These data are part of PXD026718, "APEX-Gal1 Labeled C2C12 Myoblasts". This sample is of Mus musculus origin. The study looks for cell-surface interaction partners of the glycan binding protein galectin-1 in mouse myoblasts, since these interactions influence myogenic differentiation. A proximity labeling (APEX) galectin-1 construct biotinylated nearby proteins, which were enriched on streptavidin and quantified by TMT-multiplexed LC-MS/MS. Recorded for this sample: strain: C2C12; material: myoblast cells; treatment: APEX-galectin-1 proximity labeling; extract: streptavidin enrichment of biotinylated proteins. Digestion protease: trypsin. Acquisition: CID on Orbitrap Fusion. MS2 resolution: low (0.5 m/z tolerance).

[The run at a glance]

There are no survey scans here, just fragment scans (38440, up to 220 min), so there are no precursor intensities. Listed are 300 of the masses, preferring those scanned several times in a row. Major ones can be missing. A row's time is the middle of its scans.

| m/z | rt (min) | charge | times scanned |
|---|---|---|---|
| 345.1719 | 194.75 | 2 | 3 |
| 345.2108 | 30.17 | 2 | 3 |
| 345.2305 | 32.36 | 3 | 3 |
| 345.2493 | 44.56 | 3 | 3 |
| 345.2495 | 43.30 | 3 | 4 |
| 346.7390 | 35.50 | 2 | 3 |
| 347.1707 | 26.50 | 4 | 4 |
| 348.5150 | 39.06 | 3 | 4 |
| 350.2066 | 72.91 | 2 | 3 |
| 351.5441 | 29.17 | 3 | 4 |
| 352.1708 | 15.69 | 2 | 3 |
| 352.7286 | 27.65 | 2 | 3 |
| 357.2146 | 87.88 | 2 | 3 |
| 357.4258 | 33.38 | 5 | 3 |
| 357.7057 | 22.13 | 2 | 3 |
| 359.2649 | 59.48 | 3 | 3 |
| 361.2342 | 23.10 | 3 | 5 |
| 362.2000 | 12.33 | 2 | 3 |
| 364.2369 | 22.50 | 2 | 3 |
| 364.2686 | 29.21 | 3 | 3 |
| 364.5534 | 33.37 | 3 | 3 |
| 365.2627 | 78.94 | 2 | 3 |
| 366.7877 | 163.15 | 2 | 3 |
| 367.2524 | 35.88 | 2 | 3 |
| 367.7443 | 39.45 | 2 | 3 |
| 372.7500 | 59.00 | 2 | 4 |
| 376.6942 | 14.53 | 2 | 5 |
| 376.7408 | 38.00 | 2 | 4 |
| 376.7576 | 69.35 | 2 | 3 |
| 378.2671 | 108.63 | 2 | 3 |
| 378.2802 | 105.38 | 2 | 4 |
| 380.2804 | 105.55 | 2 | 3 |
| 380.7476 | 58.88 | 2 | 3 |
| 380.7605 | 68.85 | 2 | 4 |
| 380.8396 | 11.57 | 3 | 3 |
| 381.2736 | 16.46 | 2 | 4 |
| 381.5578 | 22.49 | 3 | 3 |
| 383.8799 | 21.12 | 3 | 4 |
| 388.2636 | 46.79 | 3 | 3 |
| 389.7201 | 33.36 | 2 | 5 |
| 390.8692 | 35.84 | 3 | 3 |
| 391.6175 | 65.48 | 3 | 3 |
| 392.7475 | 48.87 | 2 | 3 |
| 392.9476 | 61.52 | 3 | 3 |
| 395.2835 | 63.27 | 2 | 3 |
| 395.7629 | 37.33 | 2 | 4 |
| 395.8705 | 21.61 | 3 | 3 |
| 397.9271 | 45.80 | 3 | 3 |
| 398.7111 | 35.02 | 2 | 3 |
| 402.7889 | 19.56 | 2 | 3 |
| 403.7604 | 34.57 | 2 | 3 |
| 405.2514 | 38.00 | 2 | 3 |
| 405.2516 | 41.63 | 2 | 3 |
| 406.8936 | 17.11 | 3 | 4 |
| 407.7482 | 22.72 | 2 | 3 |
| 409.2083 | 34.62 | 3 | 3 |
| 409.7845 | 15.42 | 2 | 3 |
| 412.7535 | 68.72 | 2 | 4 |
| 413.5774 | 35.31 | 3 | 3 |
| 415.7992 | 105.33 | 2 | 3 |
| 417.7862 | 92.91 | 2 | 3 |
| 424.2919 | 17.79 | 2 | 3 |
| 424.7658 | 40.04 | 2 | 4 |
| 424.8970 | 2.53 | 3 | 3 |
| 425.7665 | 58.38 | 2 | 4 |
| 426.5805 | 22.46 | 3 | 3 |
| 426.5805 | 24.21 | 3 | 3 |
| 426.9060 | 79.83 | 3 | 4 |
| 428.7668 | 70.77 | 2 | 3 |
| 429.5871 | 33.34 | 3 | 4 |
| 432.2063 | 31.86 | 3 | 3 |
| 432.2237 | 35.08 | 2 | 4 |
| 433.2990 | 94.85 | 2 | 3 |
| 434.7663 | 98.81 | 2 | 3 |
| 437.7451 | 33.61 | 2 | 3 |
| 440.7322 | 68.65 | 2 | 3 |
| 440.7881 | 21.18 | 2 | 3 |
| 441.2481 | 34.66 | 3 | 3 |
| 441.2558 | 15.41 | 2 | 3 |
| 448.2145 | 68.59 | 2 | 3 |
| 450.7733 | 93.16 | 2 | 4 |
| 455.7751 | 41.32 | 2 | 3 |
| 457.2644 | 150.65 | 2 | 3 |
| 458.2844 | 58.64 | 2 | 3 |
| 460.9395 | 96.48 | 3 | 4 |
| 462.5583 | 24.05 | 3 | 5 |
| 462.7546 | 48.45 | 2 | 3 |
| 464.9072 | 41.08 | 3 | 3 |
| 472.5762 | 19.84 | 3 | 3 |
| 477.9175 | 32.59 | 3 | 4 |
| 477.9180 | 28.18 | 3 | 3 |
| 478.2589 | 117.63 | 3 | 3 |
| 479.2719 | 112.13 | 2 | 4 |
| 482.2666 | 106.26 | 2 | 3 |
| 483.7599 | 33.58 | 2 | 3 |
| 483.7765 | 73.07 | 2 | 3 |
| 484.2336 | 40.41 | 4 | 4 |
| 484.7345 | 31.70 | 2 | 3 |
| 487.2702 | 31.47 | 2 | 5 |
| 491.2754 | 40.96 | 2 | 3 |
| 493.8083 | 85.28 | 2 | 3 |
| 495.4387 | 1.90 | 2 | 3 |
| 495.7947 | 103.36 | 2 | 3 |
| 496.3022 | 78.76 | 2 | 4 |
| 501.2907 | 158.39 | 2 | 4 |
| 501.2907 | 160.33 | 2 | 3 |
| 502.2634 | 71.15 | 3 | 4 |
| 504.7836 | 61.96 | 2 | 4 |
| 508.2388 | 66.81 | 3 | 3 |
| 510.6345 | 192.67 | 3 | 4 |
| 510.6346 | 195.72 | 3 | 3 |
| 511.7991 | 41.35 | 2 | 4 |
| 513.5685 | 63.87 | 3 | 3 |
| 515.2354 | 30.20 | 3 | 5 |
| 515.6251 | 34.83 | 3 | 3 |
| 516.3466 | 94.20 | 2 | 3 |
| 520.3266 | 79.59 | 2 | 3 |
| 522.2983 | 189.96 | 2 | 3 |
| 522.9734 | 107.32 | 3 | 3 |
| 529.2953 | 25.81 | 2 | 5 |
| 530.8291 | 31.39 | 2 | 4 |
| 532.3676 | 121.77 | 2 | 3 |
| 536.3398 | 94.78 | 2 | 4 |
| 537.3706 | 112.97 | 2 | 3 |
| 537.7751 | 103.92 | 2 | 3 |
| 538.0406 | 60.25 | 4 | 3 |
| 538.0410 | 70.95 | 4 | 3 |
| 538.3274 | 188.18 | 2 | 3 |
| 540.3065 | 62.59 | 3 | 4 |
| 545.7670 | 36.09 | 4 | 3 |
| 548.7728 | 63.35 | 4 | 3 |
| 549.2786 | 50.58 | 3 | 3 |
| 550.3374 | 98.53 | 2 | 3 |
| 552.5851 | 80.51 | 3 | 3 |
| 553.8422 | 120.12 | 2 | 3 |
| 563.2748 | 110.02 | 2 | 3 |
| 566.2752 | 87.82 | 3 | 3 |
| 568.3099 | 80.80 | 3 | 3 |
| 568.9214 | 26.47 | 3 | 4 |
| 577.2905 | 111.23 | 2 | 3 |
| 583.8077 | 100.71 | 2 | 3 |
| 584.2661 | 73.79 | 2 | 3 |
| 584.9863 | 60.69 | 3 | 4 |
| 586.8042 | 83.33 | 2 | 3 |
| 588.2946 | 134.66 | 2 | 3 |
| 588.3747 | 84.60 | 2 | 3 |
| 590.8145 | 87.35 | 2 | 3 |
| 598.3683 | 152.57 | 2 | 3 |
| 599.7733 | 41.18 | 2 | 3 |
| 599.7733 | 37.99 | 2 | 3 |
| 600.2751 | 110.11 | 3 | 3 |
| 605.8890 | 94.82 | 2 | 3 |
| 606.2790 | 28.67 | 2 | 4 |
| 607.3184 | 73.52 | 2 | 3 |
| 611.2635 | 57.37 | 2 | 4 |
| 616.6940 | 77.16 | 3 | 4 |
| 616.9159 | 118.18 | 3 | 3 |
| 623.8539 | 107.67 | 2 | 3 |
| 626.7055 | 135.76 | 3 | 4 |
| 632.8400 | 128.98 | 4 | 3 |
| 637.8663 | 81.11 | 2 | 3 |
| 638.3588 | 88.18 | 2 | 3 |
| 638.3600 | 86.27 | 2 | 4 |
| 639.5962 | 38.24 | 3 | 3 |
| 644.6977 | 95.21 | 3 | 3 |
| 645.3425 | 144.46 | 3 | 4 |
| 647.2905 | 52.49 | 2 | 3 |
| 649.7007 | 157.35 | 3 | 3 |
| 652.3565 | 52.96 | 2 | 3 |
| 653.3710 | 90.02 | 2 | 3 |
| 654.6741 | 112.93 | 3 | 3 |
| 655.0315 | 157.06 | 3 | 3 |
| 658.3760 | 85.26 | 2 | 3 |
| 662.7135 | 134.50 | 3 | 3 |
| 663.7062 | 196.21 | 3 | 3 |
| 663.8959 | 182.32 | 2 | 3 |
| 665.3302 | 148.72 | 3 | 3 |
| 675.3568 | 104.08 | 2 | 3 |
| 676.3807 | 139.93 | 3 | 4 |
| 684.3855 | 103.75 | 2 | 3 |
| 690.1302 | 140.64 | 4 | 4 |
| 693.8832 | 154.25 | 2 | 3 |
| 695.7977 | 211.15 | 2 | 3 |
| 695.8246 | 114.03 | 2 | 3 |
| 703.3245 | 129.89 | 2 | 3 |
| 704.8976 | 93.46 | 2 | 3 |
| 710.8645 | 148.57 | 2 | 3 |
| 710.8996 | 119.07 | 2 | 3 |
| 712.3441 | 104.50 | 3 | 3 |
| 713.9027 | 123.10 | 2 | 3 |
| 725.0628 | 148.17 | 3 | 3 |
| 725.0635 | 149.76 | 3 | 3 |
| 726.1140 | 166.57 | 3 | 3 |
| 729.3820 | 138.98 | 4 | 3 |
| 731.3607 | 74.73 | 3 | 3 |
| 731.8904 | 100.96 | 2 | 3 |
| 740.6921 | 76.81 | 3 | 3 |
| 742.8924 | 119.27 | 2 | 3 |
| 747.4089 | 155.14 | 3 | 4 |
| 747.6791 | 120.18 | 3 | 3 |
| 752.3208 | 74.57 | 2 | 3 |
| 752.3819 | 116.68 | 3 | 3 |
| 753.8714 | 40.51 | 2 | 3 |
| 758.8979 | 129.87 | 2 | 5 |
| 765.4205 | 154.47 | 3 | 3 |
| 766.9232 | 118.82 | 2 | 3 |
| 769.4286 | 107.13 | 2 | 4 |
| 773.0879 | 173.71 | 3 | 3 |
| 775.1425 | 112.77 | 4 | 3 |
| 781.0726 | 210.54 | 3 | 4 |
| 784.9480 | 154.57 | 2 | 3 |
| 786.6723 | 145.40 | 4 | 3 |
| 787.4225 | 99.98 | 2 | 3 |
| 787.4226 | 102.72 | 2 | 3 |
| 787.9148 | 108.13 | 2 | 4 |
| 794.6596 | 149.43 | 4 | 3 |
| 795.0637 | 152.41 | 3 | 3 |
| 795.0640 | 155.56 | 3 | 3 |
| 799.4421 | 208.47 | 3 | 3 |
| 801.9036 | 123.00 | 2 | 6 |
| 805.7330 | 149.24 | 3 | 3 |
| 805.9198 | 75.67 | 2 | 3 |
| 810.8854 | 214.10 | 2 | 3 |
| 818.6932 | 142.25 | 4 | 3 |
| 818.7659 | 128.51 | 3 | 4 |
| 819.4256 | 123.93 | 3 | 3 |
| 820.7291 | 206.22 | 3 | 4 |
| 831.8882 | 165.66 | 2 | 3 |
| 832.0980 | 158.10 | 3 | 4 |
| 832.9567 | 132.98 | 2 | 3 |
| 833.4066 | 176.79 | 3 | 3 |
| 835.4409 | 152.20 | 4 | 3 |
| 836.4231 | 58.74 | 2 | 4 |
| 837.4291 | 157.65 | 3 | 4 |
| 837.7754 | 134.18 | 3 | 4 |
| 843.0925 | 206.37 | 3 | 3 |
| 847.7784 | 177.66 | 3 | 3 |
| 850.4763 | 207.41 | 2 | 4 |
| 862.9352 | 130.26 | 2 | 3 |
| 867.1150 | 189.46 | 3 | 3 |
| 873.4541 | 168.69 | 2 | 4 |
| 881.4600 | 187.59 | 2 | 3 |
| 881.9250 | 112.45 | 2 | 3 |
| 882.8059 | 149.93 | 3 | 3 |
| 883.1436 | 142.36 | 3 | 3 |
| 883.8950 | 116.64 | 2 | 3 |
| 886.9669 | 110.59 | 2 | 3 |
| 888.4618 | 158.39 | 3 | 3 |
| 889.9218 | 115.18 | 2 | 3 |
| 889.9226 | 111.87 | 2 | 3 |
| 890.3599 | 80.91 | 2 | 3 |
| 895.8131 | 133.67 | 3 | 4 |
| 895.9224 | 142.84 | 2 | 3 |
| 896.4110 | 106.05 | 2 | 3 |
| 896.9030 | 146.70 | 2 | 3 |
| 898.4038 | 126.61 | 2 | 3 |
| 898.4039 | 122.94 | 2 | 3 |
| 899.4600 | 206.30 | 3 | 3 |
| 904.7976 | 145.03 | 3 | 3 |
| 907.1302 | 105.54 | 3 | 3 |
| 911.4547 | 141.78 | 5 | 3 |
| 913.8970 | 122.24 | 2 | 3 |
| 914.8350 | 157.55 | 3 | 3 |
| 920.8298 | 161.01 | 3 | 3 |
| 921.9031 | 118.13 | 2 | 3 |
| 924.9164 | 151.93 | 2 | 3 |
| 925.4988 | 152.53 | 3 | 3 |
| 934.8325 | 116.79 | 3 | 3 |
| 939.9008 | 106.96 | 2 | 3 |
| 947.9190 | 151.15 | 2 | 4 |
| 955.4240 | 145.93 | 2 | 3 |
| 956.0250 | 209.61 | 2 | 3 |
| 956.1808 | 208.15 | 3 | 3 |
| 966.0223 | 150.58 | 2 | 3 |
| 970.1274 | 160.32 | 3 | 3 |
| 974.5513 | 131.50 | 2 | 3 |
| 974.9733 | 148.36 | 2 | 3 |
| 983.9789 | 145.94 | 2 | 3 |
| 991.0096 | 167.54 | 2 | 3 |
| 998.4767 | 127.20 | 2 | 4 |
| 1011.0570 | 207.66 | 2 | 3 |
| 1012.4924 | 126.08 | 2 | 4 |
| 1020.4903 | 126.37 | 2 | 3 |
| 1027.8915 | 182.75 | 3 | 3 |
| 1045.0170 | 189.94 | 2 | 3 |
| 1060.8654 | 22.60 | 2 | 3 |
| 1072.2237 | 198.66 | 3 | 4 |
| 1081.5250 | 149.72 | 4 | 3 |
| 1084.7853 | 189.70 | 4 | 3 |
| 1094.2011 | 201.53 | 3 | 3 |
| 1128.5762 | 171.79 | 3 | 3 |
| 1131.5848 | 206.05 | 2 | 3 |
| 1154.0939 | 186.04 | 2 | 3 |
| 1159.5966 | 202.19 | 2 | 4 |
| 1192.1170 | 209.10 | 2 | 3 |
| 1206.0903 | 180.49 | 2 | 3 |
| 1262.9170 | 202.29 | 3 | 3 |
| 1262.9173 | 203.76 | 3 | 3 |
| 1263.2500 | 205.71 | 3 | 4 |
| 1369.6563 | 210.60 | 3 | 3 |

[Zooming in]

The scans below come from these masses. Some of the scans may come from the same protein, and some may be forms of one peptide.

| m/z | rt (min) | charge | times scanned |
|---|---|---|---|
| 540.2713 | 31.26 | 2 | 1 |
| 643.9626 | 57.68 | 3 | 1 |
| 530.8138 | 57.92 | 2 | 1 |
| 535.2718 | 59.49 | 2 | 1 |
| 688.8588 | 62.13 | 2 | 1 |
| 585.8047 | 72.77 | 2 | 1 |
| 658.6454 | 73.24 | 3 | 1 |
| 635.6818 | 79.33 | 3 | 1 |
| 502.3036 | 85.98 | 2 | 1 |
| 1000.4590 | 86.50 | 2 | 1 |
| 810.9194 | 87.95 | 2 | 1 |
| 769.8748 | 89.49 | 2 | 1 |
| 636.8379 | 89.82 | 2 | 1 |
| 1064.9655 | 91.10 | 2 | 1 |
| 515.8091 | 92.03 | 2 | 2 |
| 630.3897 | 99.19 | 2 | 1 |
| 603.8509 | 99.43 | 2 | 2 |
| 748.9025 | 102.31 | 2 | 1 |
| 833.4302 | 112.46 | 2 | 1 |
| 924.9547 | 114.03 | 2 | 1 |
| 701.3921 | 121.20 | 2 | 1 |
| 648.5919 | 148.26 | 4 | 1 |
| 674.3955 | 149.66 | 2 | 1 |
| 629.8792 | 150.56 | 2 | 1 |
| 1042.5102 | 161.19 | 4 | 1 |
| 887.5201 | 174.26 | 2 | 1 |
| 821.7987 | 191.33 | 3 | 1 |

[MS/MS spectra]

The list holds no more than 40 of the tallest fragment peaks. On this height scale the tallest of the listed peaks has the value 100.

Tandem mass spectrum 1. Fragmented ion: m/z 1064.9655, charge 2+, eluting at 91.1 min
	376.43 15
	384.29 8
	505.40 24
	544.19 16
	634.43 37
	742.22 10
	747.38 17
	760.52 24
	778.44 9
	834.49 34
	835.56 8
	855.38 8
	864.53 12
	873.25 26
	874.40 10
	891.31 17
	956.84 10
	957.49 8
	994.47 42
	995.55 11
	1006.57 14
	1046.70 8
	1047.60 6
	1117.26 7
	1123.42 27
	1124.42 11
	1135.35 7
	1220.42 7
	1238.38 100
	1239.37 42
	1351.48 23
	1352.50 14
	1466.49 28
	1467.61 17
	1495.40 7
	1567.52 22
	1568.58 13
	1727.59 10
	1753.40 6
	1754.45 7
Sequences that fit:
1) ESGQC[Carbamidomethyl]TDIDEC[Carbamidomethyl]SLEEK[TMT6plex], probability 0.99
Ions assigned:
376.43 y1
384.29 b4-H2O
505.40 y2
544.19 b5-H2O
634.43 y3
747.38 y4
778.44 b7
834.49 y5
835.56 y5+i
855.38 y12-H2O(2+)
864.53 y12(2+)
873.25 b8-H2O
874.40 b8-H2O+i
891.31 b8
956.84 y14(2+)
994.47 y6
995.55 y6+i
1006.57 b9
1117.26 b10-H2O
1123.42 y7
1124.42 y7+i
1135.35 b10
1220.42 y8-H2O
1238.38 y8
1239.37 y8+i
1351.48 y9
1352.50 y9+i
1466.49 y10
1467.61 y10+i
1495.40 b13
1567.52 y11
1568.58 y11+i
1727.59 y12
1753.40 b15
1754.45 b15+i

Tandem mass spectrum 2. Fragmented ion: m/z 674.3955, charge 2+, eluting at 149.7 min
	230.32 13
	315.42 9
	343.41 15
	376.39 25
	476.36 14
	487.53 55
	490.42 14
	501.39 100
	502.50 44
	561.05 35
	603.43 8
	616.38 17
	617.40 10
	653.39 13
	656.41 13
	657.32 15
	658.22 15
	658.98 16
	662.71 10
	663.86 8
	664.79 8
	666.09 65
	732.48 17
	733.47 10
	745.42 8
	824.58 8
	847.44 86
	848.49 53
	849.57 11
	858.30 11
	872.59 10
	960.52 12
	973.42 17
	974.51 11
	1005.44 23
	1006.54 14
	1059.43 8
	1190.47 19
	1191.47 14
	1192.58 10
Sequences that fit:
1) [TMT6plex]-LFLEDIVNR, probability 0.99
Ions assigned:
315.42 a1
343.41 b1
490.42 b2
501.39 y4
502.50 y4+i
603.43 b3
616.38 y5
732.48 b4
733.47 b4+i
745.42 y6
847.44 b5
848.49 b5+i
858.30 y7
960.52 b6
1005.44 y8
1006.54 y8+i
1059.43 b7

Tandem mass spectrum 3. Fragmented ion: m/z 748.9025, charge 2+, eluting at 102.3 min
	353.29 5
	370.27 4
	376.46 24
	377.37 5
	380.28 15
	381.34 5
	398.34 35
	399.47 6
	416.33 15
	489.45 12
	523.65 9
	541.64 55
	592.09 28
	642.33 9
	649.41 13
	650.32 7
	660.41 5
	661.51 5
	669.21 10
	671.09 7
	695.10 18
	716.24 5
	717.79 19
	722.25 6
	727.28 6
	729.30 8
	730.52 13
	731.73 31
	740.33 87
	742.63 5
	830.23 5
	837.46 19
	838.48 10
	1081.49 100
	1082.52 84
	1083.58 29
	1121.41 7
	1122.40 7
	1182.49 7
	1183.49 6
Sequences that fit:
1) VGSATPFSTC[Carbamidomethyl]LK[TMT6plex], probability 0.99
Ions assigned:
376.46 y1
377.37 y1+i
398.34 b5-H2O
399.47 b5-H2O+i
416.33 b5
489.45 y2
541.64 y7(2+)
592.09 y8(2+)
642.33 b7-H2O
649.41 y3
650.32 y3+i
660.41 b7
671.09 y10(2+)
729.30 b8-H2O
740.33 precursor-H2O(2+)
830.23 b9-H2O
837.46 y5
838.48 y5+i
1081.49 y7
1082.52 y7+i
1121.41 b11
1182.49 y8
1183.49 y8+i

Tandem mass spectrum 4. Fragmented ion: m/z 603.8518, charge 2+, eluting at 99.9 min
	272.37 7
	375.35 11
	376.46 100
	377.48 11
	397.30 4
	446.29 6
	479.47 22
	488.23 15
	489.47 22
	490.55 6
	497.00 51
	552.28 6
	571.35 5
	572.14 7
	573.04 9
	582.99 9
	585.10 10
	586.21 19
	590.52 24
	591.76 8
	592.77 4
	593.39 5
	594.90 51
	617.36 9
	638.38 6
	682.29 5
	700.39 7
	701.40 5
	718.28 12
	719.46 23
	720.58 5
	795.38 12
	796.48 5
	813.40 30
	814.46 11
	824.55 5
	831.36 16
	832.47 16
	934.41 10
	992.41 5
Sequences that fit:
1) TIC[Carbamidomethyl]IETIK[TMT6plex], probability 0.99
Ions assigned:
375.35 b3
376.46 y1
377.48 y1+i
488.23 b4
489.47 y2
490.55 y2+i
497.00 y6(2+)
590.52 y3
594.90 precursor-H2O(2+)
617.36 b5
700.39 b6-H2O
718.28 b6
719.46 y4
720.58 y4+i
813.40 b7-H2O
814.46 b7-H2O+i
831.36 b7
832.47 y5
992.41 y6

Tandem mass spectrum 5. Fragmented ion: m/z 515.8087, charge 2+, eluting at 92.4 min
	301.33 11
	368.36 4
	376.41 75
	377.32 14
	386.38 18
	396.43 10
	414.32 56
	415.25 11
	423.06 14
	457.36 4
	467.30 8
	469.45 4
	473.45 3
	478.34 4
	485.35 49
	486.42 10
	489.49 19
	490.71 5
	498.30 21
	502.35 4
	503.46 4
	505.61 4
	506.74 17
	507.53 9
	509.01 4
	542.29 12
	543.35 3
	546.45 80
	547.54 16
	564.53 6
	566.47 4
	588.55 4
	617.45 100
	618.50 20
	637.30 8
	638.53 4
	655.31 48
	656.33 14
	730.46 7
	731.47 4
Sequences that fit:
1) DAGGIAGLK[TMT6plex], probability 0.99
Ions assigned:
301.33 b4
376.41 y1
377.32 y1+i
414.32 b5
415.25 b5+i
423.06 y7(2+)
457.36 a6
467.30 b6-H2O
485.35 b6
486.42 b6+i
489.49 y2
506.74 precursor-H2O(2+)
542.29 b7
543.35 b7+i
546.45 y3
547.54 y3+i
617.45 y4
618.50 y4+i
655.31 b8
656.33 b8+i

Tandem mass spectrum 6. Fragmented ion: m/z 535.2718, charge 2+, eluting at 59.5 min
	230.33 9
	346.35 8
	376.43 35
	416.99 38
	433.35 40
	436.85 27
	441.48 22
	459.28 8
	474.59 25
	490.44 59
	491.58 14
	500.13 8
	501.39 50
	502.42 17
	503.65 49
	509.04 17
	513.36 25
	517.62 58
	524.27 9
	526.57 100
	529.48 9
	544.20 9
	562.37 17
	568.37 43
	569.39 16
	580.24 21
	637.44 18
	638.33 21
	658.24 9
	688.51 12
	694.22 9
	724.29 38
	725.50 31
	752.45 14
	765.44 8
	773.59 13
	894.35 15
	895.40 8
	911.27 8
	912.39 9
Sequences that fit:
1) STEDFNK[TMT6plex], probability 0.99
Ions assigned:
376.43 y1
433.35 b4
441.48 y5(2+)
490.44 y2
491.58 y2+i
526.57 precursor-H2O(2+)
562.37 b5-H2O
580.24 b5
637.44 y3
694.22 b6
752.45 y4

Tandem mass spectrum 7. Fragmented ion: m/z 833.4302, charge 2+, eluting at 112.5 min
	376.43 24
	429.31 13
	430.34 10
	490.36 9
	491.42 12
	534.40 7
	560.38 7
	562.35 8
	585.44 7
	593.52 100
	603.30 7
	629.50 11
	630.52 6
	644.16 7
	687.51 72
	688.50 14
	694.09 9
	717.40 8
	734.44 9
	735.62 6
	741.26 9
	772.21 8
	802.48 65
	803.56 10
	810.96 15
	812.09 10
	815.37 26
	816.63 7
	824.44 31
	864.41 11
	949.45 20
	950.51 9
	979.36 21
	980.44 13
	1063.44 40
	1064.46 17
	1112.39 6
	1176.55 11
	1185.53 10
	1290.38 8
Sequences that fit:
1) VSSESINFDPVDK[TMT6plex], probability 0.99
Ions assigned:
376.43 y1
490.36 b5
491.42 y2
585.44 b6-H2O
603.30 b6
687.51 y4
688.50 y4+i
717.40 b7
802.48 y5
803.56 y5+i
824.44 precursor-H2O(2+)
864.41 b8
949.45 y6
950.51 y6+i
979.36 b9
980.44 b9+i
1063.44 y7
1064.46 y7+i
1176.55 y8
1290.38 b12

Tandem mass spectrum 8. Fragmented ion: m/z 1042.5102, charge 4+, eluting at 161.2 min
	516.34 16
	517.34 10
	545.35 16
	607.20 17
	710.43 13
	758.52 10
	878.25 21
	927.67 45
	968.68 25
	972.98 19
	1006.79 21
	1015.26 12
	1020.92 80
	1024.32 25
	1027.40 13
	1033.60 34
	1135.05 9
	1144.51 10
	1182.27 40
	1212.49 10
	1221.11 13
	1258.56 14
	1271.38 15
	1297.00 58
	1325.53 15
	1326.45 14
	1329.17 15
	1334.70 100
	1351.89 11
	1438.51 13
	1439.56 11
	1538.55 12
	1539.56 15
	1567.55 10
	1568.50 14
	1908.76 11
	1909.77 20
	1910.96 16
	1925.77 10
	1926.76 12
Sequences that fit:
1) [TMT6plex]-TGPC[Carbamidomethyl]FTVVSNQM[Oxidation]C[Carbamidomethyl]QGQLSGIVC[Carbamidomethyl]TK[TMT6plex]TLC[Carbamidomethyl]C[Carbamidomethyl]ATVGR with an M+2 precursor, probability 0.55
Ions assigned:
878.25 y13(2+)
1006.79 y16(2+)
1020.92 b16(2+)
1567.55 b12

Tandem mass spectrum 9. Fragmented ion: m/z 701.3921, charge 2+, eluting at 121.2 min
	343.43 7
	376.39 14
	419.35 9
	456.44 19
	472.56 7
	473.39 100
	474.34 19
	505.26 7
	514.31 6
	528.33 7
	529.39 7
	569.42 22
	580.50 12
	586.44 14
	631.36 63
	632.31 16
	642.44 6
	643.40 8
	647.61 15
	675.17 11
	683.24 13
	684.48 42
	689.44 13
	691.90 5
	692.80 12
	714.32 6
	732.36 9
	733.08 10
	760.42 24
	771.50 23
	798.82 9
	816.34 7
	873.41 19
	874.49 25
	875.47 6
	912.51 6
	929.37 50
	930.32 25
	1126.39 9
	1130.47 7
Sequences that fit:
1) LEWVC[Carbamidomethyl]QIPK[TMT6plex], probability 0.99
Ions assigned:
376.39 y1
473.39 y2
474.34 y2+i
528.33 b4
569.42 y3-NH3
580.50 y7(2+)
586.44 y3
816.34 b6
874.49 y5
875.47 y5+i
912.51 b7-NH3
929.37 b7
930.32 b7+i

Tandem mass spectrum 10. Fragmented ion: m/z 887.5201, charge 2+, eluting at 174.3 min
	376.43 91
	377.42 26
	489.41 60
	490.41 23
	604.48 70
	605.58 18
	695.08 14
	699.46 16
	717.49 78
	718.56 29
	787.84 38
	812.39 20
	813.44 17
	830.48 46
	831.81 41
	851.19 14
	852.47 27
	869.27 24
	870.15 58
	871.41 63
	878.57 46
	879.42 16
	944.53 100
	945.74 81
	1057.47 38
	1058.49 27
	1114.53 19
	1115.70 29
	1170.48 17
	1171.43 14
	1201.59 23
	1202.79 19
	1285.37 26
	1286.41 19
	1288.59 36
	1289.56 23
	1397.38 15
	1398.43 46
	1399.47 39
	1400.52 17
Sequences that fit:
1) LSWVSSGLGGLLDLK[TMT6plex], probability 0.99
Ions assigned:
376.43 y1
377.42 y1+i
489.41 y2
490.41 y2+i
604.48 y3
605.58 y3+i
699.46 y4-H2O or b7-H2O
717.49 y4
718.56 y4+i
787.84 y13(2+)
812.39 b8-H2O
830.48 y5 or b8
878.57 precursor-H2O(2+)
944.53 y7
1057.47 y8 or b11
1114.53 y9
1170.48 b12
1171.43 b12+i
1201.59 y10
1202.79 y10+i
1288.59 y11
1289.56 y11+i

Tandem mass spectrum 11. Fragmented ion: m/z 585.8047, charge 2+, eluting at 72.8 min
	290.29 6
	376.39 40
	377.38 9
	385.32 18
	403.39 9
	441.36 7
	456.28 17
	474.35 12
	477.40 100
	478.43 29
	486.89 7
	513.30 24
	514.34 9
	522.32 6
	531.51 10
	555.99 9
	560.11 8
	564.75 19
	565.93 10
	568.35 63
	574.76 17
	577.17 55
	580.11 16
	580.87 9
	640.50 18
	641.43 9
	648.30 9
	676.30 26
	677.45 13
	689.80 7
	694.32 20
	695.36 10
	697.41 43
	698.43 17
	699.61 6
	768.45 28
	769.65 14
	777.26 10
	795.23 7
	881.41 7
Sequences that fit:
1) EC[Carbamidomethyl]IAGYTK[TMT6plex], probability 0.99
Ions assigned:
290.29 b2
376.39 y1
377.38 y1+i
385.32 b3-H2O
403.39 b3
441.36 y6(2+)
456.28 b4-H2O
474.35 b4
477.40 y2
478.43 y2+i
513.30 b5-H2O
514.34 b5-H2O+i
531.51 b5
577.17 precursor-H2O(2+)
640.50 y3
641.43 y3+i
676.30 b6-H2O
677.45 b6-H2O+i
694.32 b6
695.36 b6+i
697.41 y4
698.43 y4+i
768.45 y5
777.26 b7-H2O
795.23 b7
881.41 y6

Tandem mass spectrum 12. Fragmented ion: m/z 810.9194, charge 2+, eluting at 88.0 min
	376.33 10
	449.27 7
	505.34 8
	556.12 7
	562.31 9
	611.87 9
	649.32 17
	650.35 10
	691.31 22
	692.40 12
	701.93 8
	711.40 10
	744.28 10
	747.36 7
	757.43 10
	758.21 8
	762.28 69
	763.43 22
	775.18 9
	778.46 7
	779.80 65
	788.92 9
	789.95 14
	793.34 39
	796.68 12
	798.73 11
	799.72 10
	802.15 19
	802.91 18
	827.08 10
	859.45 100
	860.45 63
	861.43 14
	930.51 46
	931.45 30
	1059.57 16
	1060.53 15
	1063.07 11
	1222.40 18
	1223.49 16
Sequences that fit:
1) IDAVYEAPQEEK[TMT6plex], probability 0.99
Ions assigned:
376.33 y1
505.34 y2
562.31 b5
611.87 y8(2+)
691.31 b6
692.40 b6+i
762.28 b7 or y4
802.15 precursor-H2O(2+)
859.45 y5 or b8
930.51 y6
931.45 y6+i
1059.57 y7

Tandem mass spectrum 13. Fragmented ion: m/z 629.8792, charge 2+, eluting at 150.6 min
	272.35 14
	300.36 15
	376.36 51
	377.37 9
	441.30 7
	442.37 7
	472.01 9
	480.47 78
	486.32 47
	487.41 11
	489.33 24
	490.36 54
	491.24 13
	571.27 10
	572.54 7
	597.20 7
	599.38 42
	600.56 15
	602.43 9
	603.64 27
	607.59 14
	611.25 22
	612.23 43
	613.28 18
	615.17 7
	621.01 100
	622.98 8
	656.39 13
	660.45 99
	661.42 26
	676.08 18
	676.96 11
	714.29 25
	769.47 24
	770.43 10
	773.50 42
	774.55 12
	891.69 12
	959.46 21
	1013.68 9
Sequences that fit:
1) WLWIGLNK[TMT6plex], probability 0.99
Ions assigned:
272.35 a2
376.36 y1
377.37 y1+i
480.47 y6(2+)
486.32 b3
487.41 b3+i
490.36 y2
491.24 y2+i
599.38 b4
600.56 b4+i
621.01 precursor-H2O(2+)
656.39 b5
660.45 y4
661.42 y4+i
769.47 b6
770.43 b6+i
773.50 y5
774.55 y5+i

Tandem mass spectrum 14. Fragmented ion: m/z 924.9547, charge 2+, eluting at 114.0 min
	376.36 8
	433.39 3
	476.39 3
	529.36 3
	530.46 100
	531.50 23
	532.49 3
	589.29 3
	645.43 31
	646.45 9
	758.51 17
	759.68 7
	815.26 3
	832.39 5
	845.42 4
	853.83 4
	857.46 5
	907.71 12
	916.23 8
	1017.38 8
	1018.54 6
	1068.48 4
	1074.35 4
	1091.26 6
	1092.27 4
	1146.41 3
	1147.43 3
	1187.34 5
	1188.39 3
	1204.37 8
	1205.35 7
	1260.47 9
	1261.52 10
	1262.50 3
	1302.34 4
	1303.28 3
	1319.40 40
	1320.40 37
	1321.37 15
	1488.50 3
Sequences that fit:
1) TC[Carbamidomethyl]VDINEC[Carbamidomethyl]VLDPGK[TMT6plex], probability 0.99
Ions assigned:
376.36 y1
433.39 y2
530.46 y3
531.50 y3+i
589.29 b5
645.43 y4
646.45 y4+i
758.51 y5
759.68 y5+i
815.26 b7-NH3
832.39 b7
857.46 y6
1017.38 y7
1018.54 y7+i
1074.35 b9-NH3
1091.26 b9
1092.27 b9+i
1146.41 y8
1187.34 b10-NH3
1188.39 b10-NH3+i
1204.37 b10
1205.35 b10+i
1260.47 y9
1302.34 b11-NH3
1303.28 b11-NH3+i
1319.40 b11
1320.40 b11+i
1488.50 y11

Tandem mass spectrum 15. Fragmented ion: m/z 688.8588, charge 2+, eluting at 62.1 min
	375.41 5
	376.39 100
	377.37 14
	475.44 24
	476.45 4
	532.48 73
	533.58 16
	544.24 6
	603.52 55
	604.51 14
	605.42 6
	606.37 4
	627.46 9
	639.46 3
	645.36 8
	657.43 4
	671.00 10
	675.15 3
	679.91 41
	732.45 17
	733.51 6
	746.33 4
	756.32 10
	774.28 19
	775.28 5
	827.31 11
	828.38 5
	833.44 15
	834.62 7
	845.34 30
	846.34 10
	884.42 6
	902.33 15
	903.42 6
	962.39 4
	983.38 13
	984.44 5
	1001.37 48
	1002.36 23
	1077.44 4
Sequences that fit:
1) VAEDETEAGVK[TMT6plex], probability 0.99
Ions assigned:
376.39 y1
377.37 y1+i
475.44 y2
476.45 y2+i
532.48 y3
533.58 y3+i
544.24 b5
603.52 y4
604.51 y4+i
627.46 b6-H2O
639.46 y10(2+)
645.36 b6
679.91 precursor-H2O(2+)
732.45 y5
733.51 y5+i
746.33 a7
756.32 b7-H2O
774.28 b7
775.28 b7+i
827.31 b8-H2O
828.38 b8-H2O+i
833.44 y6
834.62 y6+i
845.34 b8
846.34 b8+i
884.42 b9-H2O
902.33 b9
903.42 b9+i
962.39 y7
983.38 b10-H2O
984.44 b10-H2O+i
1001.37 b10
1002.36 b10+i
1077.44 y8

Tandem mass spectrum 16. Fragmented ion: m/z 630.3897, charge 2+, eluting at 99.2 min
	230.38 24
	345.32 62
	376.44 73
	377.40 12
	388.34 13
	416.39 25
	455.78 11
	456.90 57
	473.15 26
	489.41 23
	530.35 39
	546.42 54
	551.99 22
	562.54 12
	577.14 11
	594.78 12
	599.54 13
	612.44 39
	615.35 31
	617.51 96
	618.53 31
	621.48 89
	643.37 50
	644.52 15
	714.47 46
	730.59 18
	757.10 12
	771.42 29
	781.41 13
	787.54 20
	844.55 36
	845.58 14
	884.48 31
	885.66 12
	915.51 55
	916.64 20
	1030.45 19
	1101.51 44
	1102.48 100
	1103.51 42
Relative to scan 5, the neutral mass is about 229.16 Da heavier. Recurring here: scan 5's y1, y2, y3 and y4. Moved by the same mass: that scan's b4 to 530.35, b5 to 643.37, b6 to 714.47, b7 to 771.42, b8 to 884.48.
Sequences that fit:
1) [TMT6plex]-DAGGIAGLK[TMT6plex], probability 0.99
Ions assigned:
345.32 b1
376.44 y1
377.40 y1+i
388.34 a2
416.39 b2
473.15 b3
489.41 y2
530.35 b4
546.42 y3
617.51 y4
618.53 y4+i
621.48 precursor-H2O(2+)
643.37 b5
644.52 b5+i
714.47 b6
730.59 y5
771.42 b7
787.54 y6
844.55 y7
845.58 y7+i
884.48 b8
885.66 b8+i
915.51 y8
916.64 y8+i

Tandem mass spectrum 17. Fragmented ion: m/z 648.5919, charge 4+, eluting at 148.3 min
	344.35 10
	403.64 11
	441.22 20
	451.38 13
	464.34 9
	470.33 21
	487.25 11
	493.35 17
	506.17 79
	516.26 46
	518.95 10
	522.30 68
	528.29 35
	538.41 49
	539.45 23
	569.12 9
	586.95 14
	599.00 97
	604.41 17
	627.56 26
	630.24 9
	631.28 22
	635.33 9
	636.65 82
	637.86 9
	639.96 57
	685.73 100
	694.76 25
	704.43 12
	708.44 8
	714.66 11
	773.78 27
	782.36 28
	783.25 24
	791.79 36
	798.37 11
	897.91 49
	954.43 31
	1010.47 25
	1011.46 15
Sequences that fit:
1) [TMT6plex]-SLLHGDFHALSSSPDLFSYIR, probability 0.99
Ions assigned:
441.22 b10(3+)
451.38 y3
470.33 b11(3+)
506.17 y8(2+)
528.29 b13(3+)
538.41 y4
539.45 y4+i
569.12 b8(2+)
599.00 b15(3+)
604.41 b9(2+)
627.56 y11-H2O(2+)
636.65 y11(2+)
685.73 b17(3+) or y5
704.43 b11(2+)
714.66 b18(3+)
791.79 b13(2+)
798.37 y6
897.91 b15(2+)
954.43 b16(2+)
1010.47 y8
1011.46 y8+i

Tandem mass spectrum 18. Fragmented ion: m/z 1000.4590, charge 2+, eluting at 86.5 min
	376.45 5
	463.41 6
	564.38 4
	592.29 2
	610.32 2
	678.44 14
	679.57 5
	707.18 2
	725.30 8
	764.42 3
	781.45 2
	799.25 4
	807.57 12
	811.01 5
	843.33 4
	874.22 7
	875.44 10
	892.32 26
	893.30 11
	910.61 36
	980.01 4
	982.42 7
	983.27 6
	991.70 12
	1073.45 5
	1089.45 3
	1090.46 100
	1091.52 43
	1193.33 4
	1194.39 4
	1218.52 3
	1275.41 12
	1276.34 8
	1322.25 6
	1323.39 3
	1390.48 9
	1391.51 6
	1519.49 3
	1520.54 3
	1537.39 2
Sequences that fit:
1) YSETEDGQPWENTSK[TMT6plex], probability 0.99
Ions assigned:
376.45 y1
463.41 y2
564.38 y3
592.29 b5-H2O
610.32 b5
678.44 y4
679.57 y4+i
707.18 b6-H2O
725.30 b6
764.42 b7-H2O
807.57 y5
811.01 y12(2+)
875.44 y13(2+)
892.32 b8-H2O
910.61 b8
991.70 precursor-H2O(2+)
1073.45 y7-NH3
1090.46 y7
1091.52 y7+i
1193.33 b10
1218.52 y8
1275.41 y9
1276.34 y9+i
1390.48 y10
1391.51 y10+i
1519.49 b13-H2O
1520.54 b13-NH3

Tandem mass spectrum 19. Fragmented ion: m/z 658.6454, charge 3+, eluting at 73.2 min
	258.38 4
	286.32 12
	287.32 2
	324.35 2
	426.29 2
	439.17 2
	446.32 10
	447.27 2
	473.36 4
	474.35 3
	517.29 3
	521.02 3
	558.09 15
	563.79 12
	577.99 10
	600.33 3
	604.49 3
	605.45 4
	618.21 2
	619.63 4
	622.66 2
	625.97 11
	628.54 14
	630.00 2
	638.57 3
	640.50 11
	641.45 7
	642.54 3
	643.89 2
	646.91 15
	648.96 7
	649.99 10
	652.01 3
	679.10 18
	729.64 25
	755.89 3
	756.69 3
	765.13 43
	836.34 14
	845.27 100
Sequences that fit:
1) VWC[Carbamidomethyl]ATTTNYDDDRK[TMT6plex], probability 0.99
Ions assigned:
286.32 b2
446.32 b3
447.27 b3+i
517.29 b4
521.02 y6(2+)
563.79 y12(3+)
577.99 y7(2+)
600.33 b5-H2O
618.21 b5
625.97 y13(3+)
628.54 y8(2+)
679.10 y9(2+)
729.64 y10(2+)
765.13 y11(2+)
845.27 y12(2+)

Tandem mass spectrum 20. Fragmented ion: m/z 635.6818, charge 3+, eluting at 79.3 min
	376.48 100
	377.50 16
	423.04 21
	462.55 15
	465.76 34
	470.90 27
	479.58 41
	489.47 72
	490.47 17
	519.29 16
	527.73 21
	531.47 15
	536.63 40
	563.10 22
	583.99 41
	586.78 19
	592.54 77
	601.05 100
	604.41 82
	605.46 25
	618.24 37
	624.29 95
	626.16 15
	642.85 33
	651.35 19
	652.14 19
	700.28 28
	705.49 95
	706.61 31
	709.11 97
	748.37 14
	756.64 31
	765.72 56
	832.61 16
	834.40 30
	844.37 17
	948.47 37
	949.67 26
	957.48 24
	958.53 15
Sequences that fit:
1) NQK[TMT6plex]DEINETDLK[TMT6plex], probability 0.99
Ions assigned:
376.48 y1
377.50 y1+i
423.04 b5(2+)
479.58 b6(2+)
489.47 y2
490.47 y2+i
531.47 y7(2+)
536.63 b7(2+)
601.05 b8(2+)
604.41 y3
605.46 y3+i
651.35 b9(2+)
705.49 y4
706.61 y4+i
709.11 b10(2+)
765.72 b11(2+)
834.40 y5
844.37 b5
948.47 y6
949.67 y6+i
957.48 b6
958.53 b6+i

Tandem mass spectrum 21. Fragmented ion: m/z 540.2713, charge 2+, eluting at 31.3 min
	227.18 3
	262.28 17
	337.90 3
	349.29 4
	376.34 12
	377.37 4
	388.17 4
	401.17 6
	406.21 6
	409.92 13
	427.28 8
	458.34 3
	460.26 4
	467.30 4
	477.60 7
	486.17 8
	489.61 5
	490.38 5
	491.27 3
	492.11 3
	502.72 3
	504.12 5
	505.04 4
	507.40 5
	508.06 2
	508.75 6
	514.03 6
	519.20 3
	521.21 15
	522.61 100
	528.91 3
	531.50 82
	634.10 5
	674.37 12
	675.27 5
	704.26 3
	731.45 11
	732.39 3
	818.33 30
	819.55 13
Sequences that fit:
1) TC[Carbamidomethyl]SGPSNK[TMT6plex], probability 0.99
Ions assigned:
262.28 b2
337.90 y4(2+)
349.29 b3
376.34 y1
377.37 y1+i
388.17 b4-H2O
406.21 b4
409.92 y6(2+)
490.38 y2
531.50 precursor-H2O(2+)
674.37 y4
675.27 y4+i
704.26 b7
731.45 y5
732.39 y5+i
818.33 y6

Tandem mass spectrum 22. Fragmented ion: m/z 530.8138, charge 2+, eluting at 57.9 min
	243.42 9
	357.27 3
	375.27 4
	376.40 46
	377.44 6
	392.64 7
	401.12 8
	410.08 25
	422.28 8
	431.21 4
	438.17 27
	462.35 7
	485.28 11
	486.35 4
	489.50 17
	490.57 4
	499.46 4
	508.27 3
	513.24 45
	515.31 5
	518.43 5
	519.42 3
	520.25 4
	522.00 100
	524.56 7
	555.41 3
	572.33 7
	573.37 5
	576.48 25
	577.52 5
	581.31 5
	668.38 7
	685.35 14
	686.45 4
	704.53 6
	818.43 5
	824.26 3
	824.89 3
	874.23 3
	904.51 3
Sequences that fit:
1) LENQSLK[TMT6plex], probability 0.98
Ions assigned:
243.42 b2
357.27 b3
376.40 y1
377.44 y1+i
410.08 y5(2+)
485.28 b4
486.35 b4+i
489.50 y2
490.57 y2+i
522.00 precursor-H2O(2+)
555.41 b5-NH3
572.33 b5
576.48 y3
577.52 y3+i
668.38 b6-NH3
685.35 b6
704.53 y4
818.43 y5

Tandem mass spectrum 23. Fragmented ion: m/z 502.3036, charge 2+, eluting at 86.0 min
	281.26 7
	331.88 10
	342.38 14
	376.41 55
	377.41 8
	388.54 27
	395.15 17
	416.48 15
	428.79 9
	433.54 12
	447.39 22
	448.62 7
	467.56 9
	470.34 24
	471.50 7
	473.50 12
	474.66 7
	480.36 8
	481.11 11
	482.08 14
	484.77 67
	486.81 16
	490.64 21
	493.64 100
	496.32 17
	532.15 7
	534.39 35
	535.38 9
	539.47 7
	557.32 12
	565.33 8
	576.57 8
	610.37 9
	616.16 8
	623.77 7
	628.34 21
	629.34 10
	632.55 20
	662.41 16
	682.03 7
Sequences that fit:
1) DLLQSAK[TMT6plex], probability 0.98
Ions assigned:
331.88 y4(2+)
342.38 b3
376.41 y1
377.41 y1+i
388.54 y5(2+)
447.39 y2
470.34 b4
471.50 b4+i
493.64 precursor-H2O(2+)
534.39 y3
535.38 y3+i
539.47 b5-H2O
557.32 b5
610.37 b6-H2O
628.34 b6
629.34 b6+i
662.41 y4

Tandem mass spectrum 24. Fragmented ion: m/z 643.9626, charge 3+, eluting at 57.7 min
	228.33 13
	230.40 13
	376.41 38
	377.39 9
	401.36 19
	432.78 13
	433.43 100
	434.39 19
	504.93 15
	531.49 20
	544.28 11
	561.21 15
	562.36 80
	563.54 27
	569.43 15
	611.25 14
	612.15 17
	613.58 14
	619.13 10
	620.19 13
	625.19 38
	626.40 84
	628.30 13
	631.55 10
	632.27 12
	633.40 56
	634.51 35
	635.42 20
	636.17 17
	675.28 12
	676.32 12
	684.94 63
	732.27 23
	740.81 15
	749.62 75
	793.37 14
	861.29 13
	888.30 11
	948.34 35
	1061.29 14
Sequences that fit:
1) MC[Carbamidomethyl]K[TMT6plex]DEDEC[Carbamidomethyl]AEGK[TMT6plex], probability 0.99
Ions assigned:
376.41 y1
377.39 y1+i
433.43 y2
434.39 y2+i
504.93 b6(2+)
544.28 y3-H2O
562.36 y3
563.54 y3+i
569.43 b7(2+)
632.27 b3-NH3 or y9-H2O(2+)
633.40 y4
684.94 b9(2+)
749.62 b10(2+)
793.37 y5

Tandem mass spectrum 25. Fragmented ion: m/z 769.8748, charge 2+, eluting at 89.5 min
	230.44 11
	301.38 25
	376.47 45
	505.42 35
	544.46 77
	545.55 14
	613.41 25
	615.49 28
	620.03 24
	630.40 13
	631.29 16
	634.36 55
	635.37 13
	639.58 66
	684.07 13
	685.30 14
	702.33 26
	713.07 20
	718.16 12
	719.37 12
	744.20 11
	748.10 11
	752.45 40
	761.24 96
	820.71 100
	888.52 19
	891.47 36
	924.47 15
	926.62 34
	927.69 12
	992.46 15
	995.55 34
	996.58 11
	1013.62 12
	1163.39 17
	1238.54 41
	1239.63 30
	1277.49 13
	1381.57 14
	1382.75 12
Sequences that fit:
1) NFGGGNTAWEEK[TMT6plex], probability 0.99
Ions assigned:
376.47 y1
505.42 y2
630.40 b7-H2O or y10-H2O(2+)
631.29 b7-NH3
634.36 y3
635.37 y3+i
639.58 y10(2+)
702.33 b8-NH3
713.07 y11(2+)
719.37 b8
761.24 precursor-H2O(2+)
820.71 y4
891.47 y5
992.46 y6
1163.39 b11
1277.49 y10

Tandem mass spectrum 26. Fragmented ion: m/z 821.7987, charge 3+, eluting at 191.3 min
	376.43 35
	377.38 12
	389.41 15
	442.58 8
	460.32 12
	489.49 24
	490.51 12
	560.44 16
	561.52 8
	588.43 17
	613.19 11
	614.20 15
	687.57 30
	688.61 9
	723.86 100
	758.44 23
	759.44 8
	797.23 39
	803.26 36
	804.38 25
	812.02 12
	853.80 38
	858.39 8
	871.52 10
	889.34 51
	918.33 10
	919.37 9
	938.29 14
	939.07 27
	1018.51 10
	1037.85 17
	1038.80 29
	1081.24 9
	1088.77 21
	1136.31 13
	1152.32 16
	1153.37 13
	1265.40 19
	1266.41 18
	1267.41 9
Sequences that fit:
1) [TMT6plex]-LVSITDPYQQAFLAVQATLR, probability 0.90
Ions assigned:
389.41 y3
442.58 b2
460.32 y4
588.43 y5
687.57 y6
688.61 y6+i
723.86 b11(2+)
758.44 y7
759.44 y7+i
797.23 b12(2+)
803.26 y14(2+)
853.80 b13(2+)
858.39 b6
871.52 y8
889.34 b14(2+)
1018.51 y9
1088.77 b18(2+)
1136.31 b19-H2O(2+)

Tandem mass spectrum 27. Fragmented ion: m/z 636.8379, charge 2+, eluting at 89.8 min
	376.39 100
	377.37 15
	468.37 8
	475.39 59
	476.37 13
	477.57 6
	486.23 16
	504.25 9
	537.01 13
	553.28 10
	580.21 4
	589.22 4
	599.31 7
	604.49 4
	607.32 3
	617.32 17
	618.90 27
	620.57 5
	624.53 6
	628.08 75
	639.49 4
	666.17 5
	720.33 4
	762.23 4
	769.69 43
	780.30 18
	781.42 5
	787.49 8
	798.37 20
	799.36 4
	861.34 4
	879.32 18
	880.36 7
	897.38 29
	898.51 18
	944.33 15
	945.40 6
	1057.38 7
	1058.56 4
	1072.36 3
Sequences that fit:
1) SLSSEMYVK[TMT6plex], probability 0.99
Ions assigned:
376.39 y1
377.37 y1+i
475.39 y2
476.37 y2+i
486.23 b5-H2O
504.25 b5
537.01 y7(2+)
607.32 a6
617.32 b6-H2O
628.08 precursor-H2O(2+)
769.69 y4
780.30 b7-H2O
781.42 b7-H2O+i
798.37 b7
799.36 b7+i
897.38 b8
898.51 y5

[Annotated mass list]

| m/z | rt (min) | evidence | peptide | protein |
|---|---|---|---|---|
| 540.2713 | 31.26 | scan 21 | TC[Carbamidomethyl]SGPSNK[TMT6plex] | Creld2 |
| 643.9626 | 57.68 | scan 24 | MC[Carbamidomethyl]K[TMT6plex]DEDEC[Carbamidomethyl]AEGK[TMT6plex] | Fbn1 |
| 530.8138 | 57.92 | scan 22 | LENQSLK[TMT6plex] | Mmp2 |
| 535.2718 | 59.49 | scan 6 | STEDFNK[TMT6plex] | Fbn1 |
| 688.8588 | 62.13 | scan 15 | VAEDETEAGVK[TMT6plex] | Slc3a2 |
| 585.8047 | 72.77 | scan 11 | EC[Carbamidomethyl]IAGYTK[TMT6plex] | Creld2 |
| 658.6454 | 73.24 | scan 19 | VWC[Carbamidomethyl]ATTTNYDDDRK[TMT6plex] | Mmp2 |
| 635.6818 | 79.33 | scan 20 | NQK[TMT6plex]DEINETDLK[TMT6plex] | Slc3a2 |
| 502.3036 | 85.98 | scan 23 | DLLQSAK[TMT6plex] | Slc3a2 |
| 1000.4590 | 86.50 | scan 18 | YSETEDGQPWENTSK[TMT6plex] | Ly75 |
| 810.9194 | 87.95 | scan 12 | IDAVYEAPQEEK[TMT6plex] | Mmp2 |
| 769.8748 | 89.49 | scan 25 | NFGGGNTAWEEK[TMT6plex] | Creld2 |
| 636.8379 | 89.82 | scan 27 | SLSSEMYVK[TMT6plex] | F5 |
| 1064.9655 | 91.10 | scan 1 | ESGQC[Carbamidomethyl]TDIDEC[Carbamidomethyl]SLEEK[TMT6plex] | Creld2 |
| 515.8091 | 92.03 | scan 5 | DAGGIAGLK[TMT6plex] | Slc3a2 |
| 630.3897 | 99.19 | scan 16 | [TMT6plex]-DAGGIAGLK[TMT6plex] | Slc3a2 |
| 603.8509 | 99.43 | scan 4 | TIC[Carbamidomethyl]IETIK[TMT6plex] | Fbn1 |
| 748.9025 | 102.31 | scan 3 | VGSATPFSTC[Carbamidomethyl]LK[TMT6plex] | Sgca |
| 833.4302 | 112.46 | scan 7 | VSSESINFDPVDK[TMT6plex] | Il6st |
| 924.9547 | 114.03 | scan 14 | TC[Carbamidomethyl]VDINEC[Carbamidomethyl]VLDPGK[TMT6plex] | Fbn1 |
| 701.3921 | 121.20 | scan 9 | LEWVC[Carbamidomethyl]QIPK[TMT6plex] | Ly75 |
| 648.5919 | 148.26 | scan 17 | [TMT6plex]-SLLHGDFHALSSSPDLFSYIR | Slc3a2 |
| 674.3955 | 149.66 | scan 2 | [TMT6plex]-LFLEDIVNR | Ly75 |
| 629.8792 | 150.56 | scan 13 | WLWIGLNK[TMT6plex] | Ly75 |
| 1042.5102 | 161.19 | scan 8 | [TMT6plex]-TGPC[Carbamidomethyl]FTVVSNQM[Oxidation]C[Carbamidomethyl]QGQLSGIVC[Carbamidomethyl]TK[TMT6plex]TLC[Carbamidomethyl]C[Carbamidomethyl]ATVGR with an M+2 precursor (uncertain) | Fbn1, if the peptide is right |
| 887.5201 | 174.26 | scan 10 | LSWVSSGLGGLLDLK[TMT6plex] | Il6st |
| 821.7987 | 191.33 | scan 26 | [TMT6plex]-LVSITDPYQQAFLAVQATLR | Ly75 |

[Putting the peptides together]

- Scans 1, 11, 21 and 25: 4 peptides of Protein disulfide isomerase Creld2 (Creld2, Q9CYA0). These scans cover residues 50-61, 203-210 and 274-297 of its 350 residues.
- Scans 2, 9, 13, 18 and 26: 5 peptides of Lymphocyte antigen 75 (Ly75, Q60767). These scans cover residues 710-717, 786-794, 1093-1107, 1139-1158 and 1440-1448 of its 1723 residues.
- Scans 4, 6, 14 and 24: 4 peptides of Fibrillin-1 (Fbn1, Q61554). These scans cover residues 381-387, 845-852, 1972-1985 and 2246-2257 of its 2873 residues. Scan 8 may belong here too.
- Scans 5, 15, 16, 17, 20 and 23: 5 peptides of Amino acid transporter heavy chain SLC3A2 (Slc3a2, P10852). These scans cover residues 43-53, 130-138, 160-171, 185-191 and 428-448 of its 526 residues.
- Scans 7 and 10: 2 peptides of Interleukin-6 receptor subunit beta (Il6st, Q00560). These scans cover residues 205-217 and 240-254 of its 917 residues.
- Scans 12, 19 and 22: 3 peptides of 72 kDa type IV collagenase (Mmp2, P33434). These scans cover residues 373-386, 522-533 and 642-648 of its 662 residues.